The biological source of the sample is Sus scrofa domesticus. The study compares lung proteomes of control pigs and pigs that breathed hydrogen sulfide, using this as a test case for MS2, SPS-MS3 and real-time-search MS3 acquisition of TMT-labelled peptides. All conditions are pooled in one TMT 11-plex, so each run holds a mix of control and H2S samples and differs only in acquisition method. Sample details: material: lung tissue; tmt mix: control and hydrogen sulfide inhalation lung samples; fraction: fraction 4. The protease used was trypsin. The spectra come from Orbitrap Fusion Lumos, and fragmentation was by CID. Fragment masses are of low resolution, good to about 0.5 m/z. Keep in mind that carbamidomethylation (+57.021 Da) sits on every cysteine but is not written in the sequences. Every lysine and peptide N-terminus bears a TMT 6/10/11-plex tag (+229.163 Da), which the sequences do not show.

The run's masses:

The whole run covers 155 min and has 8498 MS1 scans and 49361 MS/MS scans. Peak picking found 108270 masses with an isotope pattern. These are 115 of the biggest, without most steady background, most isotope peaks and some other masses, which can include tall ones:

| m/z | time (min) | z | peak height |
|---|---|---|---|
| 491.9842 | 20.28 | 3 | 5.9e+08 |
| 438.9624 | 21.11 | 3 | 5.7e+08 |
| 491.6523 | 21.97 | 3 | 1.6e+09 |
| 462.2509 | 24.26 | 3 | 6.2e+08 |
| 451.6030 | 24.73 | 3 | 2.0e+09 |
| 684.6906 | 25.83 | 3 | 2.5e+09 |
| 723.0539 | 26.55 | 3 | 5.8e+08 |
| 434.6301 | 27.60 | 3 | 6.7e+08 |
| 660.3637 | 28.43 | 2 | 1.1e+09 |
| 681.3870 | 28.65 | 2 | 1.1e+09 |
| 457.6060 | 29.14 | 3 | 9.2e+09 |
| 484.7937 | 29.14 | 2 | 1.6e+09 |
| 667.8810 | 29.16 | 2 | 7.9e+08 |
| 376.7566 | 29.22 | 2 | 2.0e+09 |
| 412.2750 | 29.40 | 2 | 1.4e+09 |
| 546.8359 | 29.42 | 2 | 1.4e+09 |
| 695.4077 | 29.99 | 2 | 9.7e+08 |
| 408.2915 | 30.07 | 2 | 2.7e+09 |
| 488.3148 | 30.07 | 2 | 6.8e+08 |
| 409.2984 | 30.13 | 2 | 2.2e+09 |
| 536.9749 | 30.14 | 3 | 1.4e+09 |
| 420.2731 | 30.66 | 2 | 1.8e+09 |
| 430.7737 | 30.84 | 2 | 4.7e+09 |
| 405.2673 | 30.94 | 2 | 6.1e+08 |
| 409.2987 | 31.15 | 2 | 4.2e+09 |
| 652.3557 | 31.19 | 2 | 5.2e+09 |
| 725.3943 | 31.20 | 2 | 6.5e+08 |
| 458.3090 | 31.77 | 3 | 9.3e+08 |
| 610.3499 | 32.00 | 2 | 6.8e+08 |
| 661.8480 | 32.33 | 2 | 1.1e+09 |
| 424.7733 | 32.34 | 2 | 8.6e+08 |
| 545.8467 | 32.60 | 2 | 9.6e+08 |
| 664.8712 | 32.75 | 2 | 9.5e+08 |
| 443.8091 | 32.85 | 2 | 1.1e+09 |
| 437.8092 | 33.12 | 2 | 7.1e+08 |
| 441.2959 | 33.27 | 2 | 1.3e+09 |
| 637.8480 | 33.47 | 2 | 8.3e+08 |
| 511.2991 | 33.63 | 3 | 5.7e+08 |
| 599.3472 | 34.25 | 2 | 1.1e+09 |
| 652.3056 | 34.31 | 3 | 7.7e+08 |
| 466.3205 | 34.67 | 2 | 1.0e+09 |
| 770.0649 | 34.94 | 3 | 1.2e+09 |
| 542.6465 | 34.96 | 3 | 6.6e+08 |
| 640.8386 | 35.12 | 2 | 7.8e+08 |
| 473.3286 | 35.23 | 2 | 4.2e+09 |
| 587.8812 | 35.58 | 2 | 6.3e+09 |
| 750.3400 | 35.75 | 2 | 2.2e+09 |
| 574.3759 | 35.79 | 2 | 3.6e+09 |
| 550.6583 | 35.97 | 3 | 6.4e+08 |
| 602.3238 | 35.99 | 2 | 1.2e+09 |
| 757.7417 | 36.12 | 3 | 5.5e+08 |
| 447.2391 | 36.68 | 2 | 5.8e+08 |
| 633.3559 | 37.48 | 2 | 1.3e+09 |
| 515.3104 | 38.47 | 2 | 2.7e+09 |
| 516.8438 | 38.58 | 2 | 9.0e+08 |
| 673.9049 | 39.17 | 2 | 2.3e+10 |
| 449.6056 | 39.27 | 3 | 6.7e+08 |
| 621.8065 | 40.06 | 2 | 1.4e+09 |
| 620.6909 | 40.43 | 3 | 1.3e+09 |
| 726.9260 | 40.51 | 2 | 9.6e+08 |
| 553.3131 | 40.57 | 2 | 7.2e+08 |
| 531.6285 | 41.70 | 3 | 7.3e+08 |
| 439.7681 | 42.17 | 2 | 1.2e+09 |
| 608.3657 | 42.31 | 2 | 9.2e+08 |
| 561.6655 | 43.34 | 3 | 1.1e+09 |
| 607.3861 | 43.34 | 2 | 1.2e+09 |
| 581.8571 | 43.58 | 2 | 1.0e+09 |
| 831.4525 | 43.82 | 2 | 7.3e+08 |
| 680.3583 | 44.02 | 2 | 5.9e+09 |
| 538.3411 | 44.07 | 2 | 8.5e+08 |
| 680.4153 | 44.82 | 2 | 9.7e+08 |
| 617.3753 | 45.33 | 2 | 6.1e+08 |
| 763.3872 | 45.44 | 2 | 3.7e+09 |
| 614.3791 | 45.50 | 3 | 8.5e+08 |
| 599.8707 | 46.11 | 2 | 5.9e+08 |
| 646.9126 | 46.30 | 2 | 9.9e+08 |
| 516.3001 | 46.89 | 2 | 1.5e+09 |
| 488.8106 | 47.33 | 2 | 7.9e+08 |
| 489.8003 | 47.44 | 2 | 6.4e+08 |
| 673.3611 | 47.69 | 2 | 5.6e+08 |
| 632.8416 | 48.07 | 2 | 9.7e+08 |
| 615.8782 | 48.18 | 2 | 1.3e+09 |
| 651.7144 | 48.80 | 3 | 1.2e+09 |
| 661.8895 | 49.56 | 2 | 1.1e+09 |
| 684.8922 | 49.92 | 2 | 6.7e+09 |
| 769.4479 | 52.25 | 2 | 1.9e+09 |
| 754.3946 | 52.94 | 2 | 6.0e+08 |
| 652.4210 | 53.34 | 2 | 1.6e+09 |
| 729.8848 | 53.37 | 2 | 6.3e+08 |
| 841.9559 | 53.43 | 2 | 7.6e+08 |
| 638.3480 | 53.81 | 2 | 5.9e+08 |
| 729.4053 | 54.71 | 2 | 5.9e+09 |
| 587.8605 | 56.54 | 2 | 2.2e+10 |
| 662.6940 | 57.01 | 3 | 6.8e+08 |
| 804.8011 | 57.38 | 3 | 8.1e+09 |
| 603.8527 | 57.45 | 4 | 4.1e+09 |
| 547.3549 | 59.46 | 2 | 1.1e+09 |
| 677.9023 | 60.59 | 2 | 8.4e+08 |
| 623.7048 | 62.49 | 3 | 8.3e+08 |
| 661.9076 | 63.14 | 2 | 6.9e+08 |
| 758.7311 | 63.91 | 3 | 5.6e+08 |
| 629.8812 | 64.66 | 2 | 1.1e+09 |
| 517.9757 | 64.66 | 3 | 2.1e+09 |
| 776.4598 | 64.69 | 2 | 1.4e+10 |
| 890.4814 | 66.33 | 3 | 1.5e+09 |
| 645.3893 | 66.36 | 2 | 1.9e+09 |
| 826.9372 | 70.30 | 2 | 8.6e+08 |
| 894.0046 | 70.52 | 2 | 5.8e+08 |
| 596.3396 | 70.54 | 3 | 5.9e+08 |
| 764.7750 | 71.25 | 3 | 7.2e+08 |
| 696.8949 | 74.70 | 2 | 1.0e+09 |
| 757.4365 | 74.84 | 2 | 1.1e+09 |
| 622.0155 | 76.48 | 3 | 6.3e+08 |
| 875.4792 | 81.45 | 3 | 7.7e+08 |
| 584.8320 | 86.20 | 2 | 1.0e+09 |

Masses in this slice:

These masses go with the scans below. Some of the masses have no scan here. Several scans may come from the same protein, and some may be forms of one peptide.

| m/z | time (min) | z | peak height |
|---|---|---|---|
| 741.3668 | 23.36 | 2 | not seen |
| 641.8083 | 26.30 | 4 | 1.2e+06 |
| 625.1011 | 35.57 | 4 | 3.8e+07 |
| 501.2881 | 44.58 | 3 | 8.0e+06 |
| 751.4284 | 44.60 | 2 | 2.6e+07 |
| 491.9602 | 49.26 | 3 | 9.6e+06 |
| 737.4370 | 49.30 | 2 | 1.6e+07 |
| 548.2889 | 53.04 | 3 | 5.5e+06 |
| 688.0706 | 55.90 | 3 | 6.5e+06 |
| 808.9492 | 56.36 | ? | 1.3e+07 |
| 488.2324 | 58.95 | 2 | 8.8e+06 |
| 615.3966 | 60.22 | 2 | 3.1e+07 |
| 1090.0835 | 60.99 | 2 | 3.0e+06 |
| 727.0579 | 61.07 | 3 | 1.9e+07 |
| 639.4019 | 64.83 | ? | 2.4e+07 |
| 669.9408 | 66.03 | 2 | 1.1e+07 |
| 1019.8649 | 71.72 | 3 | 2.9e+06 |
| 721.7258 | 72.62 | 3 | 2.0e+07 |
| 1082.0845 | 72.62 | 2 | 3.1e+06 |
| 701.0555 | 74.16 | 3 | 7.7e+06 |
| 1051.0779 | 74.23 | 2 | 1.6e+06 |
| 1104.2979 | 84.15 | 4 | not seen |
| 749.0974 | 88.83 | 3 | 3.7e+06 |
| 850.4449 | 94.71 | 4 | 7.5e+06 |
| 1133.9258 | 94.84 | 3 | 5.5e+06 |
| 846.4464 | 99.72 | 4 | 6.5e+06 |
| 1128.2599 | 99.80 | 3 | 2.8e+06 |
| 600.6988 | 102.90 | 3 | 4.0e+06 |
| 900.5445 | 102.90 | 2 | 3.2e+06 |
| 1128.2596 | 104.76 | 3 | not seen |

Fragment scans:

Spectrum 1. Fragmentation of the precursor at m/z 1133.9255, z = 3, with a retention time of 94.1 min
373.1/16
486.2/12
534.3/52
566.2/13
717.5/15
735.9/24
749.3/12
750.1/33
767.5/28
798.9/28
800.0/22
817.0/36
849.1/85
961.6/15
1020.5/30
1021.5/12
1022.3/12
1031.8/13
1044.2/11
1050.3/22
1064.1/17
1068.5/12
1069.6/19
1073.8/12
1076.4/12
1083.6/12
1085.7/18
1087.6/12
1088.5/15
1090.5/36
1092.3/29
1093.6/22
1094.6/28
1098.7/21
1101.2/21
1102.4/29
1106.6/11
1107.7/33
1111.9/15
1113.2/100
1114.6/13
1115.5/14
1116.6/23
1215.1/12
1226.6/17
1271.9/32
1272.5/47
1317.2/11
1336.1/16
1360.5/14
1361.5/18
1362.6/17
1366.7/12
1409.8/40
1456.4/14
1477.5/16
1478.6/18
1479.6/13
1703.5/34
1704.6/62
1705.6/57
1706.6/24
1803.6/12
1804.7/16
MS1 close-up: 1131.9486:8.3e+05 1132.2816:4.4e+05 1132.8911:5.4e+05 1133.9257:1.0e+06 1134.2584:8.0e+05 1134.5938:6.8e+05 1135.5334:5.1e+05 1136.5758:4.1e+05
Best hit: AALAGGTTM[Oxidation]IIDHVVPEPGTSLLSAFDQWR selected as M+1
Match confidence: long shot, 30%
Not ruled out: APAPGSGVGGGGAPGPM[Oxidation]LQVARRWPGPDEVSAR - long shot, 15%; other - toss-up, 55%
The evidence is split between these peptides.
From: Dihydropyrimidinase-related protein 2 (DPYSL2, F1RJT3), if the peptide is right
Peak assignments (best match): {"1022.3": "y8+", "1020.5": "y18++", "749.3": "b13++", "798.9": "b14++", "961.6": "b17++", "1114.6": "b10-H2O+"}

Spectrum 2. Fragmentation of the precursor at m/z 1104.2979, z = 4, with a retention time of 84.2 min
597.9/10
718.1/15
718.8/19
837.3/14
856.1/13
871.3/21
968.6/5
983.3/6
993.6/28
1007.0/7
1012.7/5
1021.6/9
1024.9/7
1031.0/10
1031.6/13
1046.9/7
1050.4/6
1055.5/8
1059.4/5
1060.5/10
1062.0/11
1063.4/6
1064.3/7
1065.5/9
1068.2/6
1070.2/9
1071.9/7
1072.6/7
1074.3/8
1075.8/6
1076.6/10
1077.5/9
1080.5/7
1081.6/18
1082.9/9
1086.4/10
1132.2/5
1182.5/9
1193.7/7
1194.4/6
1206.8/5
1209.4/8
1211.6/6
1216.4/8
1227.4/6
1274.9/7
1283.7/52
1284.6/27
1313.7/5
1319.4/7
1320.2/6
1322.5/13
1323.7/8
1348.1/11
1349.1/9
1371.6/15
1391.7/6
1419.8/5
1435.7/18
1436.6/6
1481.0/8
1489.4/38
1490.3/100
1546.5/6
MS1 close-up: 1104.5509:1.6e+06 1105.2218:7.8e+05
Best hit: DYYEAPLLQLPVSEPCADTGPPQENCLLYQHLPVTR selected as M+1
Match confidence: very likely, 90%
From: Laminin subunit alpha-3 (LAMA3, F1SBB3)
Peak assignments: {"1062.0": "y18++", "1283.7": "y22++", "856.1": "y22+++", "1348.1": "y23++", "1391.7": "y24++", "1489.4": "y26++", "993.6": "y26+++", "1546.5": "y27++", "871.3": "b5+", "1081.6": "b7+", "1194.4": "b8+", "597.9": "b8++", "1322.5": "b9+", "1435.7": "b10+", "1063.4": "b7-H2O+", "1323.7": "b9+ iso1", "1436.6": "b10+ iso1"}

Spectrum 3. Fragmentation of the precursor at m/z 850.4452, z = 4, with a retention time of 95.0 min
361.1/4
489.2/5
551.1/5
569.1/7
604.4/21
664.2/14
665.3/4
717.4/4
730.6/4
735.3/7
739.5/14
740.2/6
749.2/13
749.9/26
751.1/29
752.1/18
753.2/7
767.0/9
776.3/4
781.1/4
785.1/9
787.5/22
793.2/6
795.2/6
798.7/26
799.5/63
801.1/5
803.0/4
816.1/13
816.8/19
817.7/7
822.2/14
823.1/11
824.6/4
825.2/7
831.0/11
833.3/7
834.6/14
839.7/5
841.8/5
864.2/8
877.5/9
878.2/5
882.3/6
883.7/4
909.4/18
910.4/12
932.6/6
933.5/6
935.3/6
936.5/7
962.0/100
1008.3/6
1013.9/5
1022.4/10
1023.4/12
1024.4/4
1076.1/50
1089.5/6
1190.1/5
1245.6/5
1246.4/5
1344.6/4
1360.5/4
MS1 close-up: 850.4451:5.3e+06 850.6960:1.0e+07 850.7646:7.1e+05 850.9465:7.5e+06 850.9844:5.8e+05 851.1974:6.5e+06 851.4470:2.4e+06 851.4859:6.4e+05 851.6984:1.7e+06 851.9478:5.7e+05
Best hit: AALAGGTTM[Oxidation]IIDHVVPEPGTSLLSAFDQWR
Match confidence: near certain, 99%
From: Dihydropyrimidinase-related protein 2 (DPYSL2, F1RJT3)
Peak assignments: {"361.1": "y2+", "489.2": "y3+", "604.4": "y4+", "751.1": "y5+", "822.2": "y6+", "909.4": "y7+", "1022.4": "y8+", "739.5": "y13++", "1360.5": "b12+", "749.2": "b13++", "798.7": "b14++", "752.1": "y5+ iso1", "910.4": "y7+ iso1"}

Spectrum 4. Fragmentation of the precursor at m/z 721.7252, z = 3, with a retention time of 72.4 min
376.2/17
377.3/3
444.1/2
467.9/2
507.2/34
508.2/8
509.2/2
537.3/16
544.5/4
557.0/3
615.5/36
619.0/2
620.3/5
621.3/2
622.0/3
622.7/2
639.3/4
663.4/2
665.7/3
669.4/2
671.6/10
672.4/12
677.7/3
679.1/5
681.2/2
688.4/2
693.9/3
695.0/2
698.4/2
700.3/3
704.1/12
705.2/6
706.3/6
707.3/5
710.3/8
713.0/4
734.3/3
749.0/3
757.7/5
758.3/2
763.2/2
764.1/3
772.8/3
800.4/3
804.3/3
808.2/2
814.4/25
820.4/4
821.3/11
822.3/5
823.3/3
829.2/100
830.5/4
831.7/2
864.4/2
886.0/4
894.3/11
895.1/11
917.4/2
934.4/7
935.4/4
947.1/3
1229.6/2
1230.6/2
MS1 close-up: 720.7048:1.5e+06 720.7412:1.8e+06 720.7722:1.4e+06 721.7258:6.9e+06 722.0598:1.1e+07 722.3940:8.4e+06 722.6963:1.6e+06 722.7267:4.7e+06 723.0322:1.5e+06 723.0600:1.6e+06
Best hit: NSLCPSGGNIISNLMK
Match confidence: near certain, 99%
From: Tetraspanin (CD81, A0A0B8RTU9)
Peak assignments: {"376.2": "y1+", "507.2": "y2+", "620.3": "y3+", "734.3": "y4+", "821.3": "y5+", "934.4": "y6+", "704.1": "b4+", "1229.6": "b10+", "615.5": "b10++", "671.6": "b11++", "829.2": "b14++", "894.3": "b15++", "804.3": "y5-NH3+", "377.3": "y1+ iso1", "508.2": "y2+ iso1", "621.3": "y3+ iso1", "705.2": "b4+ iso1", "822.3": "y5+ iso1", "935.4": "y6+ iso1", "1230.6": "b10+ iso1"}

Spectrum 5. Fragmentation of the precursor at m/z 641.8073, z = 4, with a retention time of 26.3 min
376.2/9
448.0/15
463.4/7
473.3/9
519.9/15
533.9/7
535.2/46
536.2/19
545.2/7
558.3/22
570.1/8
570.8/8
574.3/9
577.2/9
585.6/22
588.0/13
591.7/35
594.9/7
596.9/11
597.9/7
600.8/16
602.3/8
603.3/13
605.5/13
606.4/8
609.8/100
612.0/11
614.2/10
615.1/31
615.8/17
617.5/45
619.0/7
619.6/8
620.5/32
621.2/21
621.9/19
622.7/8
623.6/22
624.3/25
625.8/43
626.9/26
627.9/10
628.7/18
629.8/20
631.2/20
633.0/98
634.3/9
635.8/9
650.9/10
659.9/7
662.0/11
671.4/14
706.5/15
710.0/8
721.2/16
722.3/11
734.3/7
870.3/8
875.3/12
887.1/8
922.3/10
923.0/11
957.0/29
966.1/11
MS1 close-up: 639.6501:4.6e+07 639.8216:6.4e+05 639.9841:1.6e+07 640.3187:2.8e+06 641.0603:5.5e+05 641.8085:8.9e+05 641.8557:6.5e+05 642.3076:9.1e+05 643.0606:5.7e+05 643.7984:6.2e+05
Best hit: EPLTM[Oxidation]HSDREDDTASVSTATR
Match confidence: very likely, 90%
From: Kin of IRRE-like protein 1 (KIRREL1, A0A480EKD7)
Peak assignments: {"535.2": "y5+", "634.3": "y6+", "887.1": "b13++", "591.7": "b13+++", "966.1": "b15++", "721.2": "y7+ or b10++", "536.2": "y5+ iso1"}

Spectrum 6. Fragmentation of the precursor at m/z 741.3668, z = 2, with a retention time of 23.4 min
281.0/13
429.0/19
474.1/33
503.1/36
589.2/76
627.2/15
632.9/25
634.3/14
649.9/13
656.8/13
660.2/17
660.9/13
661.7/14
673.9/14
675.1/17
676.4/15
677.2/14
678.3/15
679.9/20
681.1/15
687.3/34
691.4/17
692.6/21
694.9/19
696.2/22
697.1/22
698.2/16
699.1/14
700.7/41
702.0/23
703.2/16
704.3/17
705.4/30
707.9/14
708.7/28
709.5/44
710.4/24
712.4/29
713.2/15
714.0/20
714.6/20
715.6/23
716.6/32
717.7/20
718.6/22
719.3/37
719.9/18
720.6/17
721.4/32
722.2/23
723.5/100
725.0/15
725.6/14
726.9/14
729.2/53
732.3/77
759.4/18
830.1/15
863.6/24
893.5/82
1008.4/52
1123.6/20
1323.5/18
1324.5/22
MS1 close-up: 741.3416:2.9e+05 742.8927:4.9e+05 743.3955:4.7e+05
Best hit: EDDTASVSTATR
Match confidence: very likely, 90%
From: Kin of IRRE-like protein 1 (KIRREL1, A0A480EKD7)
Peak assignments: {"634.3": "y6+", "721.4": "y7+", "893.5": "y9+", "1008.4": "y10+", "1123.6": "y11+", "474.1": "b2+", "589.2": "b3+", "732.3": "prec-H2O++"}

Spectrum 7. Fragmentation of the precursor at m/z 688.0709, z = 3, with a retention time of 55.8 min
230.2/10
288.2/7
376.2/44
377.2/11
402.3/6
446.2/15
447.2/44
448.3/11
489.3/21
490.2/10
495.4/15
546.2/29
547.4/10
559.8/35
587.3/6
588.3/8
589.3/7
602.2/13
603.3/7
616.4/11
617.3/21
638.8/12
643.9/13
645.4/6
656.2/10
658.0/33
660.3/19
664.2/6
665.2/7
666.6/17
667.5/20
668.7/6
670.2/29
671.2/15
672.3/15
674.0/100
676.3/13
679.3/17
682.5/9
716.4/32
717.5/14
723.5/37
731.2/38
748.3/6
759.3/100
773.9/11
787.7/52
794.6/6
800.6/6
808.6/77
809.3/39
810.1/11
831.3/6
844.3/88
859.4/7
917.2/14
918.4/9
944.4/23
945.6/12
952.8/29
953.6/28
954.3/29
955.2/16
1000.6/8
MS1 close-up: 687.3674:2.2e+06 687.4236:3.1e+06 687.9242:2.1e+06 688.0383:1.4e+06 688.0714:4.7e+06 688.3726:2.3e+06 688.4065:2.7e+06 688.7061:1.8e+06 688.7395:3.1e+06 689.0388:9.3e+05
Best hit: TDKGEELDNLIK
Match confidence: near certain, 99%
From: Sciellin (SCEL, F1RP76)
Peak assignments: {"376.2": "y1+", "489.3": "y2+", "716.4": "y4+", "831.3": "y5+", "944.4": "y6+", "808.6": "y10++", "446.2": "b2+", "402.3": "b3++", "495.4": "b5++", "559.8": "b6++", "616.4": "b7++", "674.0": "b8++", "731.2": "b9++", "787.7": "b10++", "844.3": "b11++", "602.2": "y3+ or y8++", "377.2": "y1+ iso1", "717.5": "y4+ iso1", "945.6": "y6+ iso1"}

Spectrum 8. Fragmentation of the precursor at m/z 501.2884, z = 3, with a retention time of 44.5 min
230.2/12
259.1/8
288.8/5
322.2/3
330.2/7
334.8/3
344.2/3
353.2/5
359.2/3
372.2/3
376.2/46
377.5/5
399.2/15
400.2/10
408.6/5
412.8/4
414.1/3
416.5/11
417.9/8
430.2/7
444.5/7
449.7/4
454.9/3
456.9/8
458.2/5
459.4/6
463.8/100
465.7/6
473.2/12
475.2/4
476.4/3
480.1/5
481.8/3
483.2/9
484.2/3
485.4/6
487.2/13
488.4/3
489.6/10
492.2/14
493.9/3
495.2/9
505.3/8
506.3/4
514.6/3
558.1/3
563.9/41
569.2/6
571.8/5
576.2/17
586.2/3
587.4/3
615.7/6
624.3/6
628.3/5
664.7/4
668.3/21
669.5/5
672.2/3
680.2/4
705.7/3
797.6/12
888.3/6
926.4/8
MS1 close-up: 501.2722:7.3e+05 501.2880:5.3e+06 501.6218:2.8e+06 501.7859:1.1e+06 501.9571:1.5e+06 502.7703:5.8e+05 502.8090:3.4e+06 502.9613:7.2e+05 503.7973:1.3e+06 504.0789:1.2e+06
Best hit: EPLVEEAEK
Match confidence: near certain, 99%
From: Laminin subunit alpha-3 (LAMA3, F1SBB3)
Peak assignments: {"376.2": "y1+", "505.3": "y2+", "576.2": "y3+", "353.2": "y4++", "569.2": "b3+", "668.3": "b4+", "399.2": "b5++", "926.4": "b6+", "463.8": "b6++", "563.9": "b8++", "487.2": "y2-H2O+", "495.2": "prec-H2O+++", "488.4": "y2-H2O+ iso1", "506.3": "y2+ iso1"}

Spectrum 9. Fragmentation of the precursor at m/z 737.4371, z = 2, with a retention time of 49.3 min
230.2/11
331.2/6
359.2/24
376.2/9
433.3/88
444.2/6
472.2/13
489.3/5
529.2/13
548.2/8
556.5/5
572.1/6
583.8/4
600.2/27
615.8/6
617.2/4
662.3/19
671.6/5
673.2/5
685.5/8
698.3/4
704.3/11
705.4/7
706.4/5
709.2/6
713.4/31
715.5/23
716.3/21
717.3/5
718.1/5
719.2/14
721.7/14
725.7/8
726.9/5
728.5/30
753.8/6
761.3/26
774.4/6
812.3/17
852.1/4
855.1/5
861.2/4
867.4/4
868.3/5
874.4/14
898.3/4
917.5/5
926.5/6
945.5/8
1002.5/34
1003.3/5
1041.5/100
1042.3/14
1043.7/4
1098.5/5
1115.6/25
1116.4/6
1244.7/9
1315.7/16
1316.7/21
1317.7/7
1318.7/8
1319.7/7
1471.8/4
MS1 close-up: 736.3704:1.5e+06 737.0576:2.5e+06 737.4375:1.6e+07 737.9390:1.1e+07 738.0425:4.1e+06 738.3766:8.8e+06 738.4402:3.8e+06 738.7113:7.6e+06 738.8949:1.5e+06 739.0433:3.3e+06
Best hit: EIGAIVNDGK
Match confidence: near certain, 99%
From: Laminin subunit alpha-3 (LAMA3, F1SBB3)
Peak assignments: {"376.2": "y1+", "433.3": "y2+", "548.2": "y3+", "662.3": "y4+", "761.3": "y5+", "874.4": "y6+", "945.5": "y7+", "1002.5": "y8+", "1115.6": "y9+", "359.2": "b1+", "472.2": "b2+", "529.2": "b3+", "600.2": "b4+", "713.4": "b5+", "812.3": "b6+", "926.5": "b7+", "1041.5": "b8+", "331.2": "a1+", "444.2": "a2+", "728.5": "prec-H2O++", "1003.3": "y8+ iso1", "1042.3": "b8+ iso1"}

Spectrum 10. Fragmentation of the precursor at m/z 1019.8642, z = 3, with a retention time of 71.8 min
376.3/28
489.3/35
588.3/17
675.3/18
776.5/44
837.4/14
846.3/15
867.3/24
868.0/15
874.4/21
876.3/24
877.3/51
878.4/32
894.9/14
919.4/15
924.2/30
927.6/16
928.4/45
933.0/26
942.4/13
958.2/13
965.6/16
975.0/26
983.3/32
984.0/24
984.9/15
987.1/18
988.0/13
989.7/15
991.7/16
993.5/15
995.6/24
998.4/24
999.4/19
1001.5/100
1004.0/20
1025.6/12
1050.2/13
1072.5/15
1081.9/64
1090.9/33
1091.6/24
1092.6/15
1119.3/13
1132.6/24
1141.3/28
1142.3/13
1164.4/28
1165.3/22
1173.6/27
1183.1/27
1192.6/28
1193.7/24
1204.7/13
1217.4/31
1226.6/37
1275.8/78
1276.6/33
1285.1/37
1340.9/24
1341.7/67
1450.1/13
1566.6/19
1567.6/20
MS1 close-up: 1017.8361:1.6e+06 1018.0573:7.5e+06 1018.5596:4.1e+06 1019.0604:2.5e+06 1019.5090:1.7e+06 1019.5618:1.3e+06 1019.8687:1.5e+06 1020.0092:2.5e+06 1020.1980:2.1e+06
Best hit: TFHETLNCCGSNTLTTLTTSVLK selected as M+1
Match confidence: very likely, 90%
Not ruled out: TFHETLNCCGSN[Deamidated]TLTTLTTSVLK - long shot, 10%
The 1 Da shift has two readings: isotope or deamidation.
From: Tetraspanin (CD81, A0A0B8RTU9)
Peak assignments (best match): {"376.3": "y1+", "489.3": "y2+", "588.3": "y3+", "675.3": "y4+", "776.5": "y5+", "877.3": "y6+", "1091.6": "y8+", "1192.6": "y9+", "1050.2": "y17++", "1072.5": "b7+", "876.3": "b13++", "933.0": "b14++", "983.3": "b15++", "1090.9": "b17++", "1141.3": "b18++", "1340.9": "b22++", "867.3": "b13-H2O++", "1275.8": "b21-H2O++", "878.4": "y6+ iso1", "1092.6": "y8+ iso1", "1193.7": "y9+ iso1"}

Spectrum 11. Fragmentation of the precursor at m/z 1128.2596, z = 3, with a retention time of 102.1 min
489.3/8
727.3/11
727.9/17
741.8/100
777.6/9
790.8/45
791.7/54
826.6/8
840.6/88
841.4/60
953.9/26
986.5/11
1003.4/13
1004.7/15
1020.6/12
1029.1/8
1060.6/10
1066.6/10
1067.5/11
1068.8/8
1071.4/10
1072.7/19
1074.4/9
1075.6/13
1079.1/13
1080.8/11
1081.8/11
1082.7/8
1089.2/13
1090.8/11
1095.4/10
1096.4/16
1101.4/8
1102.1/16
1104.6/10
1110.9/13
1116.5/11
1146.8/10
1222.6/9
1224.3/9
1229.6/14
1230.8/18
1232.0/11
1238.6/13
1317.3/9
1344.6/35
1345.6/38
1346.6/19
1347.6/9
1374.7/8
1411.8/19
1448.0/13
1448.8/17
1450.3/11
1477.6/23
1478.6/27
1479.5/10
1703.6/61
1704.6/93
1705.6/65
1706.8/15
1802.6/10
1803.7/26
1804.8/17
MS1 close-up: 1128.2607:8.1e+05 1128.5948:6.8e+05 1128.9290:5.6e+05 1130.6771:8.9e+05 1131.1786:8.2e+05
Relative to scan 3, this peptide measures about 15.99 Da lighter. Recurring here: that scan's y3+. Shifted by that mass, divided by the ion's charge: scan 3's b12+ to 1344.6, b14++ to 790.8.
Best hit: AALAGGTTMIIDHVVPEPGTSLLSAFDQWR
Match confidence: very likely, 90%
From: Dihydropyrimidinase-related protein 2 (DPYSL2, F1RJT3)
Peak assignments: {"489.3": "y3+", "1222.6": "y10+", "1477.6": "y13+", "1703.6": "y15+", "1802.6": "y16+", "1004.7": "y28+++", "1003.4": "b9+", "1116.5": "b10+", "1229.6": "b11+", "1344.6": "b12+", "741.8": "b13++", "790.8": "b14++", "840.6": "b15++", "953.9": "b17++", "1448.0": "b27++"}

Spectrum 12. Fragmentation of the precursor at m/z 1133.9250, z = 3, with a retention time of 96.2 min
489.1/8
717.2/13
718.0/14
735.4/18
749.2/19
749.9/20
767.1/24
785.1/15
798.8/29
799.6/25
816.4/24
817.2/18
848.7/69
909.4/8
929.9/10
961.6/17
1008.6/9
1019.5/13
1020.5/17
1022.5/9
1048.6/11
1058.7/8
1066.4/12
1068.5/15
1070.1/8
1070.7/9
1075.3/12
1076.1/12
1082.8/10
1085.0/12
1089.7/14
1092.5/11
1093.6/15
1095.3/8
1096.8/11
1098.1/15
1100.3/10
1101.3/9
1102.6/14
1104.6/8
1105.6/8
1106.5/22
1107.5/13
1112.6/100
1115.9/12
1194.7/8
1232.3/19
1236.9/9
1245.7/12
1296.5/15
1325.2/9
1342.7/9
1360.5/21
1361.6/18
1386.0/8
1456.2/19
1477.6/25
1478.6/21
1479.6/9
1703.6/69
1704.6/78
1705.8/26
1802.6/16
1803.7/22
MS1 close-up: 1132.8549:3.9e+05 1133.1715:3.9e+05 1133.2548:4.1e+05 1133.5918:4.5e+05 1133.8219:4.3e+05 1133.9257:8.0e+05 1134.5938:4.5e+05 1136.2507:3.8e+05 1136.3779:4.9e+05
Best hit: AALAGGTTM[Oxidation]IIDHVVPEPGTSLLSAFDQWR selected as M+1
Match confidence: very likely, 90%
From: Dihydropyrimidinase-related protein 2 (DPYSL2, F1RJT3)
Peak assignments: {"489.1": "y3+", "909.4": "y7+", "1022.5": "y8+", "1477.6": "y13+", "1703.6": "y15+", "1802.6": "y16+", "1020.5": "y18++", "1360.5": "b12+", "749.2": "b13++", "798.8": "b14++", "848.7": "b15++", "961.6": "b17++", "1068.5": "y19-H2O++", "1104.6": "a10+", "1245.7": "b23++ or b11+", "1361.6": "b12+ iso1", "1478.6": "y13+ iso1", "1704.6": "y15+ iso1", "1803.7": "y16+ iso1"}

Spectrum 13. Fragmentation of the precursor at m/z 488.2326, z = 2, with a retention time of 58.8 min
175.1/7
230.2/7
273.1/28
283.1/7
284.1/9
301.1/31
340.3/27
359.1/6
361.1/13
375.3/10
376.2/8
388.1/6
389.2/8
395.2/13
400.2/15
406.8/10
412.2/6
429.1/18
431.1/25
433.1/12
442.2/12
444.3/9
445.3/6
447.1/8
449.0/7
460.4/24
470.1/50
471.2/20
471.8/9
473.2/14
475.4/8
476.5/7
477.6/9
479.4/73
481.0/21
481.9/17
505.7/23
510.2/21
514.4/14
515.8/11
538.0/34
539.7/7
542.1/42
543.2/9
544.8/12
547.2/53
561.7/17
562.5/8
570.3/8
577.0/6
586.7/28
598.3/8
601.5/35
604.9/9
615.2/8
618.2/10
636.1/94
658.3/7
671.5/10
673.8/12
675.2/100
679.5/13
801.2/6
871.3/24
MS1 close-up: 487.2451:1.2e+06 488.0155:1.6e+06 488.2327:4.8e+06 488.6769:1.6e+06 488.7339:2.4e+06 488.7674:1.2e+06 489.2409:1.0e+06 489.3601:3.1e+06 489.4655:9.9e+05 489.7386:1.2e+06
Best hit: no peptide assigned

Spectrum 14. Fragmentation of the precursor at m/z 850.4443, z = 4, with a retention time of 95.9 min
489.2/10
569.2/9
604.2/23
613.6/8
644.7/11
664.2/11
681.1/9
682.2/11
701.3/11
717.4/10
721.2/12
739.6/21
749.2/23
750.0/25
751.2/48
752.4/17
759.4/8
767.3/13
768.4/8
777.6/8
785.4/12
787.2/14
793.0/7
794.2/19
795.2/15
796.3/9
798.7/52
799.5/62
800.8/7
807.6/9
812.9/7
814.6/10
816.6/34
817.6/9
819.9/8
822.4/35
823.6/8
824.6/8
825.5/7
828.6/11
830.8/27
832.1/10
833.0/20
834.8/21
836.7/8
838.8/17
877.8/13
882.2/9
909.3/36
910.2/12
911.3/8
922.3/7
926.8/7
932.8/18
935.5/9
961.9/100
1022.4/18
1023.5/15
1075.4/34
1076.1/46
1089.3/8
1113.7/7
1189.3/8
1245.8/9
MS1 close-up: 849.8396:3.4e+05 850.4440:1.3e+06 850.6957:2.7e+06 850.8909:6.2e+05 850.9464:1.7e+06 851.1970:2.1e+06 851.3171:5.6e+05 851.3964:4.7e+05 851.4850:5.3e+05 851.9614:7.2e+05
The same precursor as scan 3. Shared peaks include scan 3's b14++, y3+, y4+, y5+, y6+, y7+ and y8+.
Best hit: AALAGGTTM[Oxidation]IIDHVVPEPGTSLLSAFDQWR
Match confidence: very likely, 90%
From: Dihydropyrimidinase-related protein 2 (DPYSL2, F1RJT3)
Peak assignments: {"489.2": "y3+", "604.2": "y4+", "751.2": "y5+", "822.4": "y6+", "909.3": "y7+", "1022.4": "y8+", "794.2": "y21+++", "798.7": "b14++", "961.9": "b17++", "1089.3": "b20++", "1189.3": "b22++", "1245.8": "b23++ or b11+", "910.2": "y7+ iso1", "1023.5": "y8+ iso1"}

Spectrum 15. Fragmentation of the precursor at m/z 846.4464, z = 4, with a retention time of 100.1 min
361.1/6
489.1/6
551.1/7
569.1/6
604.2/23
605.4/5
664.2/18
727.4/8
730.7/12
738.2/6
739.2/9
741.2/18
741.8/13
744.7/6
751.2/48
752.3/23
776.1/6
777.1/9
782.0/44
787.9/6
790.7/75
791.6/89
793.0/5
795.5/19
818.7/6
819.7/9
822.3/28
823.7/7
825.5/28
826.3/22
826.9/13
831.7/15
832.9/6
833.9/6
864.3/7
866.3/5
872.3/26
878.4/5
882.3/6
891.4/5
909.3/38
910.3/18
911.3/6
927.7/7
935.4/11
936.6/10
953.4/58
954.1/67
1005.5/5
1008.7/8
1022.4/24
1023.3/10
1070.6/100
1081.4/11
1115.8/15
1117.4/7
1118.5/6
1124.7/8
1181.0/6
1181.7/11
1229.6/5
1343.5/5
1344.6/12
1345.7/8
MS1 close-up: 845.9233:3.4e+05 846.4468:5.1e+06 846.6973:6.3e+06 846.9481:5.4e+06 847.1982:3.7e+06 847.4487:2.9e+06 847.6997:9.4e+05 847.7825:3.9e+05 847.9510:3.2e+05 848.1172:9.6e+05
The same neutral mass as scan 11, in a different charge state, but 2 min earlier. Shared peaks include that scan's b11+, b12+, b14++ and y3+.
Best hit: AALAGGTTMIIDHVVPEPGTSLLSAFDQWR
Match confidence: near certain, 99%
From: Dihydropyrimidinase-related protein 2 (DPYSL2, F1RJT3)
Peak assignments: {"361.1": "y2+", "489.1": "y3+", "604.2": "y4+", "751.2": "y5+", "822.3": "y6+", "909.3": "y7+", "1022.4": "y8+", "739.2": "y13++", "872.3": "b8+", "1229.6": "b11+", "1344.6": "b12+", "741.2": "b13++", "790.7": "b14++", "953.4": "b17++", "1081.4": "b20++", "1124.7": "b21++", "1181.0": "b22++", "891.4": "y7-H2O+", "1005.5": "y8-NH3+", "1117.4": "y9-H2O+", "605.4": "y4+ iso1", "752.3": "y5+ iso1", "910.3": "y7+ iso1", "1023.3": "y8+ iso1", "1345.7": "b12+ iso1"}

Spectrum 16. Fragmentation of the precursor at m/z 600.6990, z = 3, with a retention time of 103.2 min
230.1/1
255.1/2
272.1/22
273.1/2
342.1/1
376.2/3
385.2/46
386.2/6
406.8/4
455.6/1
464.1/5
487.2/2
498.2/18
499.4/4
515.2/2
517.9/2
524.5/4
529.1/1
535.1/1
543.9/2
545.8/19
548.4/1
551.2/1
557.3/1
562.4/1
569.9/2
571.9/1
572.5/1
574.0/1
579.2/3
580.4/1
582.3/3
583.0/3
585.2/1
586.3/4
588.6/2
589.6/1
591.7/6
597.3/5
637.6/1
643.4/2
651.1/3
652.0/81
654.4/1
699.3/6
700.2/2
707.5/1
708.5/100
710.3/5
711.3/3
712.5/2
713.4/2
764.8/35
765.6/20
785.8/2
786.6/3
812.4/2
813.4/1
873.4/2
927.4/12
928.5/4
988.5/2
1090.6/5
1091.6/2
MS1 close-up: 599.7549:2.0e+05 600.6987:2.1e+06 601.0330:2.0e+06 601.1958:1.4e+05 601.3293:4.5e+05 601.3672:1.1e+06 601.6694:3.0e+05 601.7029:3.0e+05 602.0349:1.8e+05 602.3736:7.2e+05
Best hit: AEGVLLDYLVLLPR
Match confidence: near certain, 99%
From: Laminin subunit alpha-3 (LAMA3, F1SBB3)
Peak assignments: {"272.1": "y2+", "385.2": "y3+", "498.2": "y4+", "597.3": "y5+", "710.3": "y6+", "873.4": "y7+", "988.5": "y8+", "487.2": "b3+", "586.3": "b4+", "699.3": "b5+", "812.4": "b6+", "927.4": "b7+", "464.1": "b7++", "1090.6": "b8+", "545.8": "b8++", "652.0": "b10++", "708.5": "b11++", "764.8": "b12++", "255.1": "y2-NH3+", "386.2": "y3+ iso1", "499.4": "y4+ iso1", "700.2": "b5+ iso1", "813.4": "b6+ iso1", "928.5": "b7+ iso1", "1091.6": "b8+ iso1"}

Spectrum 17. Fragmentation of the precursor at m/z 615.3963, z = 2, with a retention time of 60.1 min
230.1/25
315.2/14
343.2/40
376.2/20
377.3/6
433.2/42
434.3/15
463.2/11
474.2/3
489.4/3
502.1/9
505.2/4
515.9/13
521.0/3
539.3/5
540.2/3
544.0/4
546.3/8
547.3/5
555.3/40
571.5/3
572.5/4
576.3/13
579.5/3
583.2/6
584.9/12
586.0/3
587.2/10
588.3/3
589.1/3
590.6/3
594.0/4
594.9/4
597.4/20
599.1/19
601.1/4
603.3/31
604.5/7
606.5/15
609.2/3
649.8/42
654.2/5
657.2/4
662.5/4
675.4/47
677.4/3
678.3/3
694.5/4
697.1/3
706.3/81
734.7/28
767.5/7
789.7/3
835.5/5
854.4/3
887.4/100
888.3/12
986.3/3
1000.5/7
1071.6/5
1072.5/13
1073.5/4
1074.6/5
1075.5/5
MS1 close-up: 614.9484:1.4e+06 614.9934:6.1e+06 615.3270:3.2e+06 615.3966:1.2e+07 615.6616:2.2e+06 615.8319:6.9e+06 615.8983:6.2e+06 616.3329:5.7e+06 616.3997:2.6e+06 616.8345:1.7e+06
Best hit: LPDVLSK
Match confidence: very likely, 90%
From: Laminin subunit alpha-3 (LAMA3, F1SBB3)
Peak assignments: {"376.2": "y1+", "463.2": "y2+", "576.3": "y3+", "675.4": "y4+", "887.4": "y6+", "343.2": "b1+", "555.3": "b3+", "654.2": "b4+", "767.5": "b5+", "854.4": "b6+", "315.2": "a1+", "606.5": "prec-H2O++", "377.3": "y1+ iso1", "888.3": "y6+ iso1"}

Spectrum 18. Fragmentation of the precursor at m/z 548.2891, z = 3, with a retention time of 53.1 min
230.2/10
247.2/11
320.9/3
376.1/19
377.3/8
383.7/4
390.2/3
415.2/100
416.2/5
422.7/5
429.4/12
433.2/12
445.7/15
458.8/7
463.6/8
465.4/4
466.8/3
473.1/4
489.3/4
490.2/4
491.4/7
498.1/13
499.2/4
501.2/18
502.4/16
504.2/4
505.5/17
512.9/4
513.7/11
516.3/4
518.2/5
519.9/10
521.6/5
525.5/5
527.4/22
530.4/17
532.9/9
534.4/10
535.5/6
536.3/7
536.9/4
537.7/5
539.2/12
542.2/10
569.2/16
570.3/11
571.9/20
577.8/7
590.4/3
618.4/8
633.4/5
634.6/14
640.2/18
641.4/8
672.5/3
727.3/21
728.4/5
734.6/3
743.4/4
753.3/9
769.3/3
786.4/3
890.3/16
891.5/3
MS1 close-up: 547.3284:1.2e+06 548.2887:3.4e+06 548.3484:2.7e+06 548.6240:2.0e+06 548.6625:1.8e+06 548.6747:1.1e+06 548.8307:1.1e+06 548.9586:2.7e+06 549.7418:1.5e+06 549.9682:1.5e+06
Best hit: VGDPEYLAAWHR
Match confidence: near certain, 99%
From: Protein deacetylase HDAC6 (HDAC6, A0A8D0XL49)
Peak assignments: {"498.1": "y3+", "569.2": "y4+", "640.2": "y5+", "753.3": "y6+", "458.8": "y7++", "571.9": "y9++", "501.2": "b3+", "727.3": "b5+", "890.3": "b6+", "445.7": "b6++", "537.7": "b8++", "542.2": "prec-H2O+++", "499.2": "y3+ iso1", "641.4": "y5+ iso1", "728.4": "b5+ iso1", "891.5": "b6+ iso1"}

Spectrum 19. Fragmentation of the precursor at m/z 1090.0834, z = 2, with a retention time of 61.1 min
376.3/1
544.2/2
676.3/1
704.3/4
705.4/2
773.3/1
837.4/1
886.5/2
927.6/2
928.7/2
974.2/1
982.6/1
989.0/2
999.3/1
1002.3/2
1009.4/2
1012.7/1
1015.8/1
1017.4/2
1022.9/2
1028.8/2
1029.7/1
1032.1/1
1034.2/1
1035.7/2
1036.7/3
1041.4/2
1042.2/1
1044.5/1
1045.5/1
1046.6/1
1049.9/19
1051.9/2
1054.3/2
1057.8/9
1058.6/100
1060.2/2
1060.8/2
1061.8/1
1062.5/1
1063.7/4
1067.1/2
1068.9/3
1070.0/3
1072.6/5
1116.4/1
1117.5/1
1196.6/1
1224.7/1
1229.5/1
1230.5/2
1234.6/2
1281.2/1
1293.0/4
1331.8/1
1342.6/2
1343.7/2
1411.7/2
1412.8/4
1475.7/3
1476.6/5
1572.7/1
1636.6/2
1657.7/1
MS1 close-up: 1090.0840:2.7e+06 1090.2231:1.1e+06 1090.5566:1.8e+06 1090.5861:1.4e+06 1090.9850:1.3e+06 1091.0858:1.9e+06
Best hit: NSLCPSGGNIISNLM[Oxidation]K
Match confidence: very likely, 90%
From: Tetraspanin (CD81, A0A0B8RTU9)
Peak assignments: {"1063.7": "y7+", "1475.7": "y12+", "704.3": "b4+", "1411.7": "b12-H2O+", "1412.8": "b12-NH3+", "705.4": "b4+ iso1"}

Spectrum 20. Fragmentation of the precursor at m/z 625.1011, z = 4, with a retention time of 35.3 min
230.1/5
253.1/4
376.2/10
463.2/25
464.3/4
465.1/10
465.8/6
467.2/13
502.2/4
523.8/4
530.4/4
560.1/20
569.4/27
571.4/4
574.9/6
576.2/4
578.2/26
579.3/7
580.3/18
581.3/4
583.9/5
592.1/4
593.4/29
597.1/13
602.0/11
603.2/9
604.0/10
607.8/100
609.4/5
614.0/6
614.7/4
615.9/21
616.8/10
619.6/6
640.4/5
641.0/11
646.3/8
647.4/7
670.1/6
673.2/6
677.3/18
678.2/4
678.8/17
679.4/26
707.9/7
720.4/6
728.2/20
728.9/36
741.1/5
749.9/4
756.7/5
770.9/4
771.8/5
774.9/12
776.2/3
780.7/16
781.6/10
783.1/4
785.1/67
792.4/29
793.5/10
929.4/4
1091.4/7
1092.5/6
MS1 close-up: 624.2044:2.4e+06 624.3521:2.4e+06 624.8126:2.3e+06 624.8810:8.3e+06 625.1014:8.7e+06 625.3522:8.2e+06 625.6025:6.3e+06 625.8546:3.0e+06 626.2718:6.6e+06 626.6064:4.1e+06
Best hit: ATSSKPEAPQLHDVDSK
Match confidence: near certain, 99%
From: Laminin subunit alpha-3 (LAMA3, F1SBB3)
Peak assignments: {"376.2": "y1+", "463.2": "y2+", "578.2": "y3+", "677.3": "y4+", "792.4": "y5+", "929.4": "y6+", "465.1": "y6++", "576.2": "b4+", "467.2": "b5++", "580.3": "b7++", "615.9": "b8++", "728.9": "b10++", "785.1": "b11++", "569.4": "b12+++", "607.8": "b13+++", "464.3": "y2+ iso1", "579.3": "y3+ iso1", "678.2": "y4+ iso1", "793.5": "y5+ iso1"}

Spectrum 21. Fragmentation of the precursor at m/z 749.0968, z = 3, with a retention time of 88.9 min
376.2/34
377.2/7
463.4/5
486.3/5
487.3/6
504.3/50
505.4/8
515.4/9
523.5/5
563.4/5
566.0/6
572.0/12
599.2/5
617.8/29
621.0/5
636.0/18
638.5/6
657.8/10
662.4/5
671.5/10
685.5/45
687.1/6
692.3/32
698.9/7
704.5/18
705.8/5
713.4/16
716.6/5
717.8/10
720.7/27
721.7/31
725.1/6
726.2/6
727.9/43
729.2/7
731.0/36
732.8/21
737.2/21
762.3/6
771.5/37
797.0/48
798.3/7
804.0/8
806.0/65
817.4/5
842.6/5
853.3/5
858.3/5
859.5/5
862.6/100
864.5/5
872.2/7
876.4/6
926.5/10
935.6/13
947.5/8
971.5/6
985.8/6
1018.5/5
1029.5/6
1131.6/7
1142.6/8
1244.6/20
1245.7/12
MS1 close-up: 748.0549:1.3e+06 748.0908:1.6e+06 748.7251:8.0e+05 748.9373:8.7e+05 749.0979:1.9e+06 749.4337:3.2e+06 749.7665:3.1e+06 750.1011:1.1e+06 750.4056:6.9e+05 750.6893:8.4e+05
Best hit: SQDLENIIQVATSLQK
Match confidence: near certain, 99%
From: Sciellin (SCEL, F1RP76)
Peak assignments: {"376.2": "y1+", "504.3": "y2+", "704.5": "y4+", "1029.5": "b7+", "515.4": "b7++", "1142.6": "b8+", "572.0": "b8++", "636.0": "b9++", "685.5": "b10++", "720.7": "b11++", "771.5": "b12++", "935.6": "b15++", "713.4": "y11-H2O++", "806.0": "b13-H2O++", "862.6": "b14-H2O++", "926.5": "b15-H2O++", "377.2": "y1+ iso1", "505.4": "y2+ iso1"}

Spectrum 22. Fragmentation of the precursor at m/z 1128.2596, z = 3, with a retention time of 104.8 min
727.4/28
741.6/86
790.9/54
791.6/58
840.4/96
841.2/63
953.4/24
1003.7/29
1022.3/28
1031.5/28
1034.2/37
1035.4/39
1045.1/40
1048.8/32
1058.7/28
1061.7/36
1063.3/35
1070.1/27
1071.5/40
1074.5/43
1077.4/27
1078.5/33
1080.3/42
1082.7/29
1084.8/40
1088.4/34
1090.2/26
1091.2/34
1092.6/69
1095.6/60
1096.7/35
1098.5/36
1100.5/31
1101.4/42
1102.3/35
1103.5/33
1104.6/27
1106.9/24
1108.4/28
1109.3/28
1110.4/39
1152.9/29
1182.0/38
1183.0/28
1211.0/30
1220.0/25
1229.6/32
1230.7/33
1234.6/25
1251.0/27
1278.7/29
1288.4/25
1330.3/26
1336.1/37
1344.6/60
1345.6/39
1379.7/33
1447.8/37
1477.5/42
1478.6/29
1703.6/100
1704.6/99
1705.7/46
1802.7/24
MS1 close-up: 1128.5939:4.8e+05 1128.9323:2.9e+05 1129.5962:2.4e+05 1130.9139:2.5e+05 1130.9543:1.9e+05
Same precursor as scan 11, but 3 min later. Shared peaks include scan 11's b13++, b14++, b15++, b17++, b27++, y13+, y15+ and y16+.
Best hit: AALAGGTTMIIDHVVPEPGTSLLSAFDQWR
Match confidence: very likely, 90%
From: Dihydropyrimidinase-related protein 2 (DPYSL2, F1RJT3)
Peak assignments: {"1022.3": "y8+", "1477.5": "y13+", "1703.6": "y15+", "1802.7": "y16+", "1077.4": "y19++", "1229.6": "b11+", "1344.6": "b12+", "741.6": "b13++", "790.9": "b14++", "840.4": "b15++", "953.4": "b17++", "1447.8": "b27++", "1345.6": "b12+ iso1", "1478.6": "y13+ iso1", "1704.6": "y15+ iso1"}

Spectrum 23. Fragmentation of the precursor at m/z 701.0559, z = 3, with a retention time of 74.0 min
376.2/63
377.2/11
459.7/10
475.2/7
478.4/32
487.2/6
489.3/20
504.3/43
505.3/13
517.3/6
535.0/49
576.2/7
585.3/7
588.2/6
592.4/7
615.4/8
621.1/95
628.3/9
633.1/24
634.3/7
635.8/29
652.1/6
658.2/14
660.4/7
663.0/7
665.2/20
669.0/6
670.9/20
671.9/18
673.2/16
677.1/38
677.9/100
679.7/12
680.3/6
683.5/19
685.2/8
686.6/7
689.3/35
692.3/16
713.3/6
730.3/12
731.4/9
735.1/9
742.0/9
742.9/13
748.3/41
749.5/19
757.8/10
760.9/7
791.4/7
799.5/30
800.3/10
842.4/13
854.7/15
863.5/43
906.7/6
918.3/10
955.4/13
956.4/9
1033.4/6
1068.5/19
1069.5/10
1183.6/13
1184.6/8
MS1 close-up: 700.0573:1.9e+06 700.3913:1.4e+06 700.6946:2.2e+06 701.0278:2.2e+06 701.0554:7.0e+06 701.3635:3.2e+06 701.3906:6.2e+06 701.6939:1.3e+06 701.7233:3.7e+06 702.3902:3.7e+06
Best hit: QQVQELLDGLDEQK
Match confidence: near certain, 99%
From: Epidermal growth factor receptor pathway substrate 15 (EPS15, A0A8D1ZFF2)
Peak assignments: {"376.2": "y1+", "504.3": "y2+", "748.3": "y4+", "918.3": "y6+", "459.7": "y6++", "1033.4": "y7+", "517.3": "y7++", "585.3": "b3+", "713.3": "b4+", "842.4": "b5+", "955.4": "b6+", "478.4": "b6++", "1068.5": "b7+", "535.0": "b7++", "1183.6": "b8+", "592.4": "b8++", "621.1": "b9++", "677.1": "b10++", "735.1": "b11++", "799.5": "b12++", "863.5": "b13++", "487.2": "y2-NH3+", "615.4": "y3-H2O+", "730.3": "y4-H2O+", "377.2": "y1+ iso1", "505.3": "y2+ iso1", "749.5": "y4+ iso1", "956.4": "b6+ iso1", "1069.5": "b7+ iso1", "1184.6": "b8+ iso1"}

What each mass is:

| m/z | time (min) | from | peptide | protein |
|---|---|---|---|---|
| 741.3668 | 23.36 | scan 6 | EDDTASVSTATR | KIRREL1 |
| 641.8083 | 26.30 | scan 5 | EPLTM[Oxidation]HSDREDDTASVSTATR | KIRREL1 |
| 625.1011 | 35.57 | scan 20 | ATSSKPEAPQLHDVDSK | LAMA3 |
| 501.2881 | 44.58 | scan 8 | EPLVEEAEK | LAMA3 |
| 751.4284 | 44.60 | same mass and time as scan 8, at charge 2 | EPLVEEAEK | LAMA3 |
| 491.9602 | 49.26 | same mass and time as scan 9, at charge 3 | EIGAIVNDGK | LAMA3 |
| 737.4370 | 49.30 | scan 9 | EIGAIVNDGK | LAMA3 |
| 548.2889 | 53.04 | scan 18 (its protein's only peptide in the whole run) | VGDPEYLAAWHR | HDAC6 (rests on one peptide) |
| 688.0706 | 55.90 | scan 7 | TDKGEELDNLIK | SCEL |
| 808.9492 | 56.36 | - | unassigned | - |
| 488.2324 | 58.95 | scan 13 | unassigned | - |
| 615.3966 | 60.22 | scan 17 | LPDVLSK | LAMA3 |
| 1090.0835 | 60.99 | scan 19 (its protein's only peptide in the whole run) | NSLCPSGGNIISNLM[Oxidation]K | CD81 (rests on one peptide) |
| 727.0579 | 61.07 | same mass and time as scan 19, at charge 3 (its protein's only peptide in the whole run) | NSLCPSGGNIISNLM[Oxidation]K | CD81 (rests on one peptide) |
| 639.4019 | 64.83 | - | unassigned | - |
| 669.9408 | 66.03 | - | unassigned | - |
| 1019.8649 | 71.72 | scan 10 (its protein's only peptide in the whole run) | TFHETLNCCGSNTLTTLTTSVLK selected as M+1 | CD81 (rests on one peptide) |
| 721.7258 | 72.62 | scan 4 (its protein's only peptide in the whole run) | NSLCPSGGNIISNLMK | CD81 (rests on one peptide) |
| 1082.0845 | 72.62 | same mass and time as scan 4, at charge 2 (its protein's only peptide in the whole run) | NSLCPSGGNIISNLMK | CD81 (rests on one peptide) |
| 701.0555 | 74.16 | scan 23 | QQVQELLDGLDEQK | EPS15 |
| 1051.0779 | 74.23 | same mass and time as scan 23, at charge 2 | QQVQELLDGLDEQK | EPS15 |
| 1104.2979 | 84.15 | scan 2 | DYYEAPLLQLPVSEPCADTGPPQENCLLYQHLPVTR selected as M+1 | LAMA3 |
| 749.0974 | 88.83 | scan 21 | SQDLENIIQVATSLQK | SCEL |
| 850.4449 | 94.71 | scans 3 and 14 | AALAGGTTM[Oxidation]IIDHVVPEPGTSLLSAFDQWR | DPYSL2 |
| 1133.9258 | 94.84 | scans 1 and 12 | AALAGGTTM[Oxidation]IIDHVVPEPGTSLLSAFDQWR selected as M+1 | DPYSL2 |
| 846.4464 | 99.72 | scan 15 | AALAGGTTMIIDHVVPEPGTSLLSAFDQWR | DPYSL2 |
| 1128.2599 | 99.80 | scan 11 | AALAGGTTMIIDHVVPEPGTSLLSAFDQWR | DPYSL2 |
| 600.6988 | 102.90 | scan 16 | AEGVLLDYLVLLPR | LAMA3 |
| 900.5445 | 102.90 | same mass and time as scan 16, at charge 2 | AEGVLLDYLVLLPR | LAMA3 |
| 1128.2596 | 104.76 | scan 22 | AALAGGTTMIIDHVVPEPGTSLLSAFDQWR | DPYSL2 |

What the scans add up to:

- Scans 2, 8, 9, 16, 17 and 20: 6 peptides of Laminin subunit alpha-3 (LAMA3, F1SBB3). These scans cover residues 863-912, 2147-2155, 2357-2363, 2518-2534 and 2680-2689 of its 3345 residues.
- Scans 4, 10 and 19: 2 peptides of Tetraspanin (CD81, A0A0B8RTU9). These scans cover residues 149-187 of its 236 residues.
- Scans 5 and 6: 2 peptides of Kin of IRRE-like protein 1 (KIRREL1, A0A480EKD7). These scans cover residues 562-582 of its 773 residues.
- Scans 7 and 21: 2 peptides of Sciellin (SCEL, F1RP76). These scans cover residues 232-259 of its 667 residues.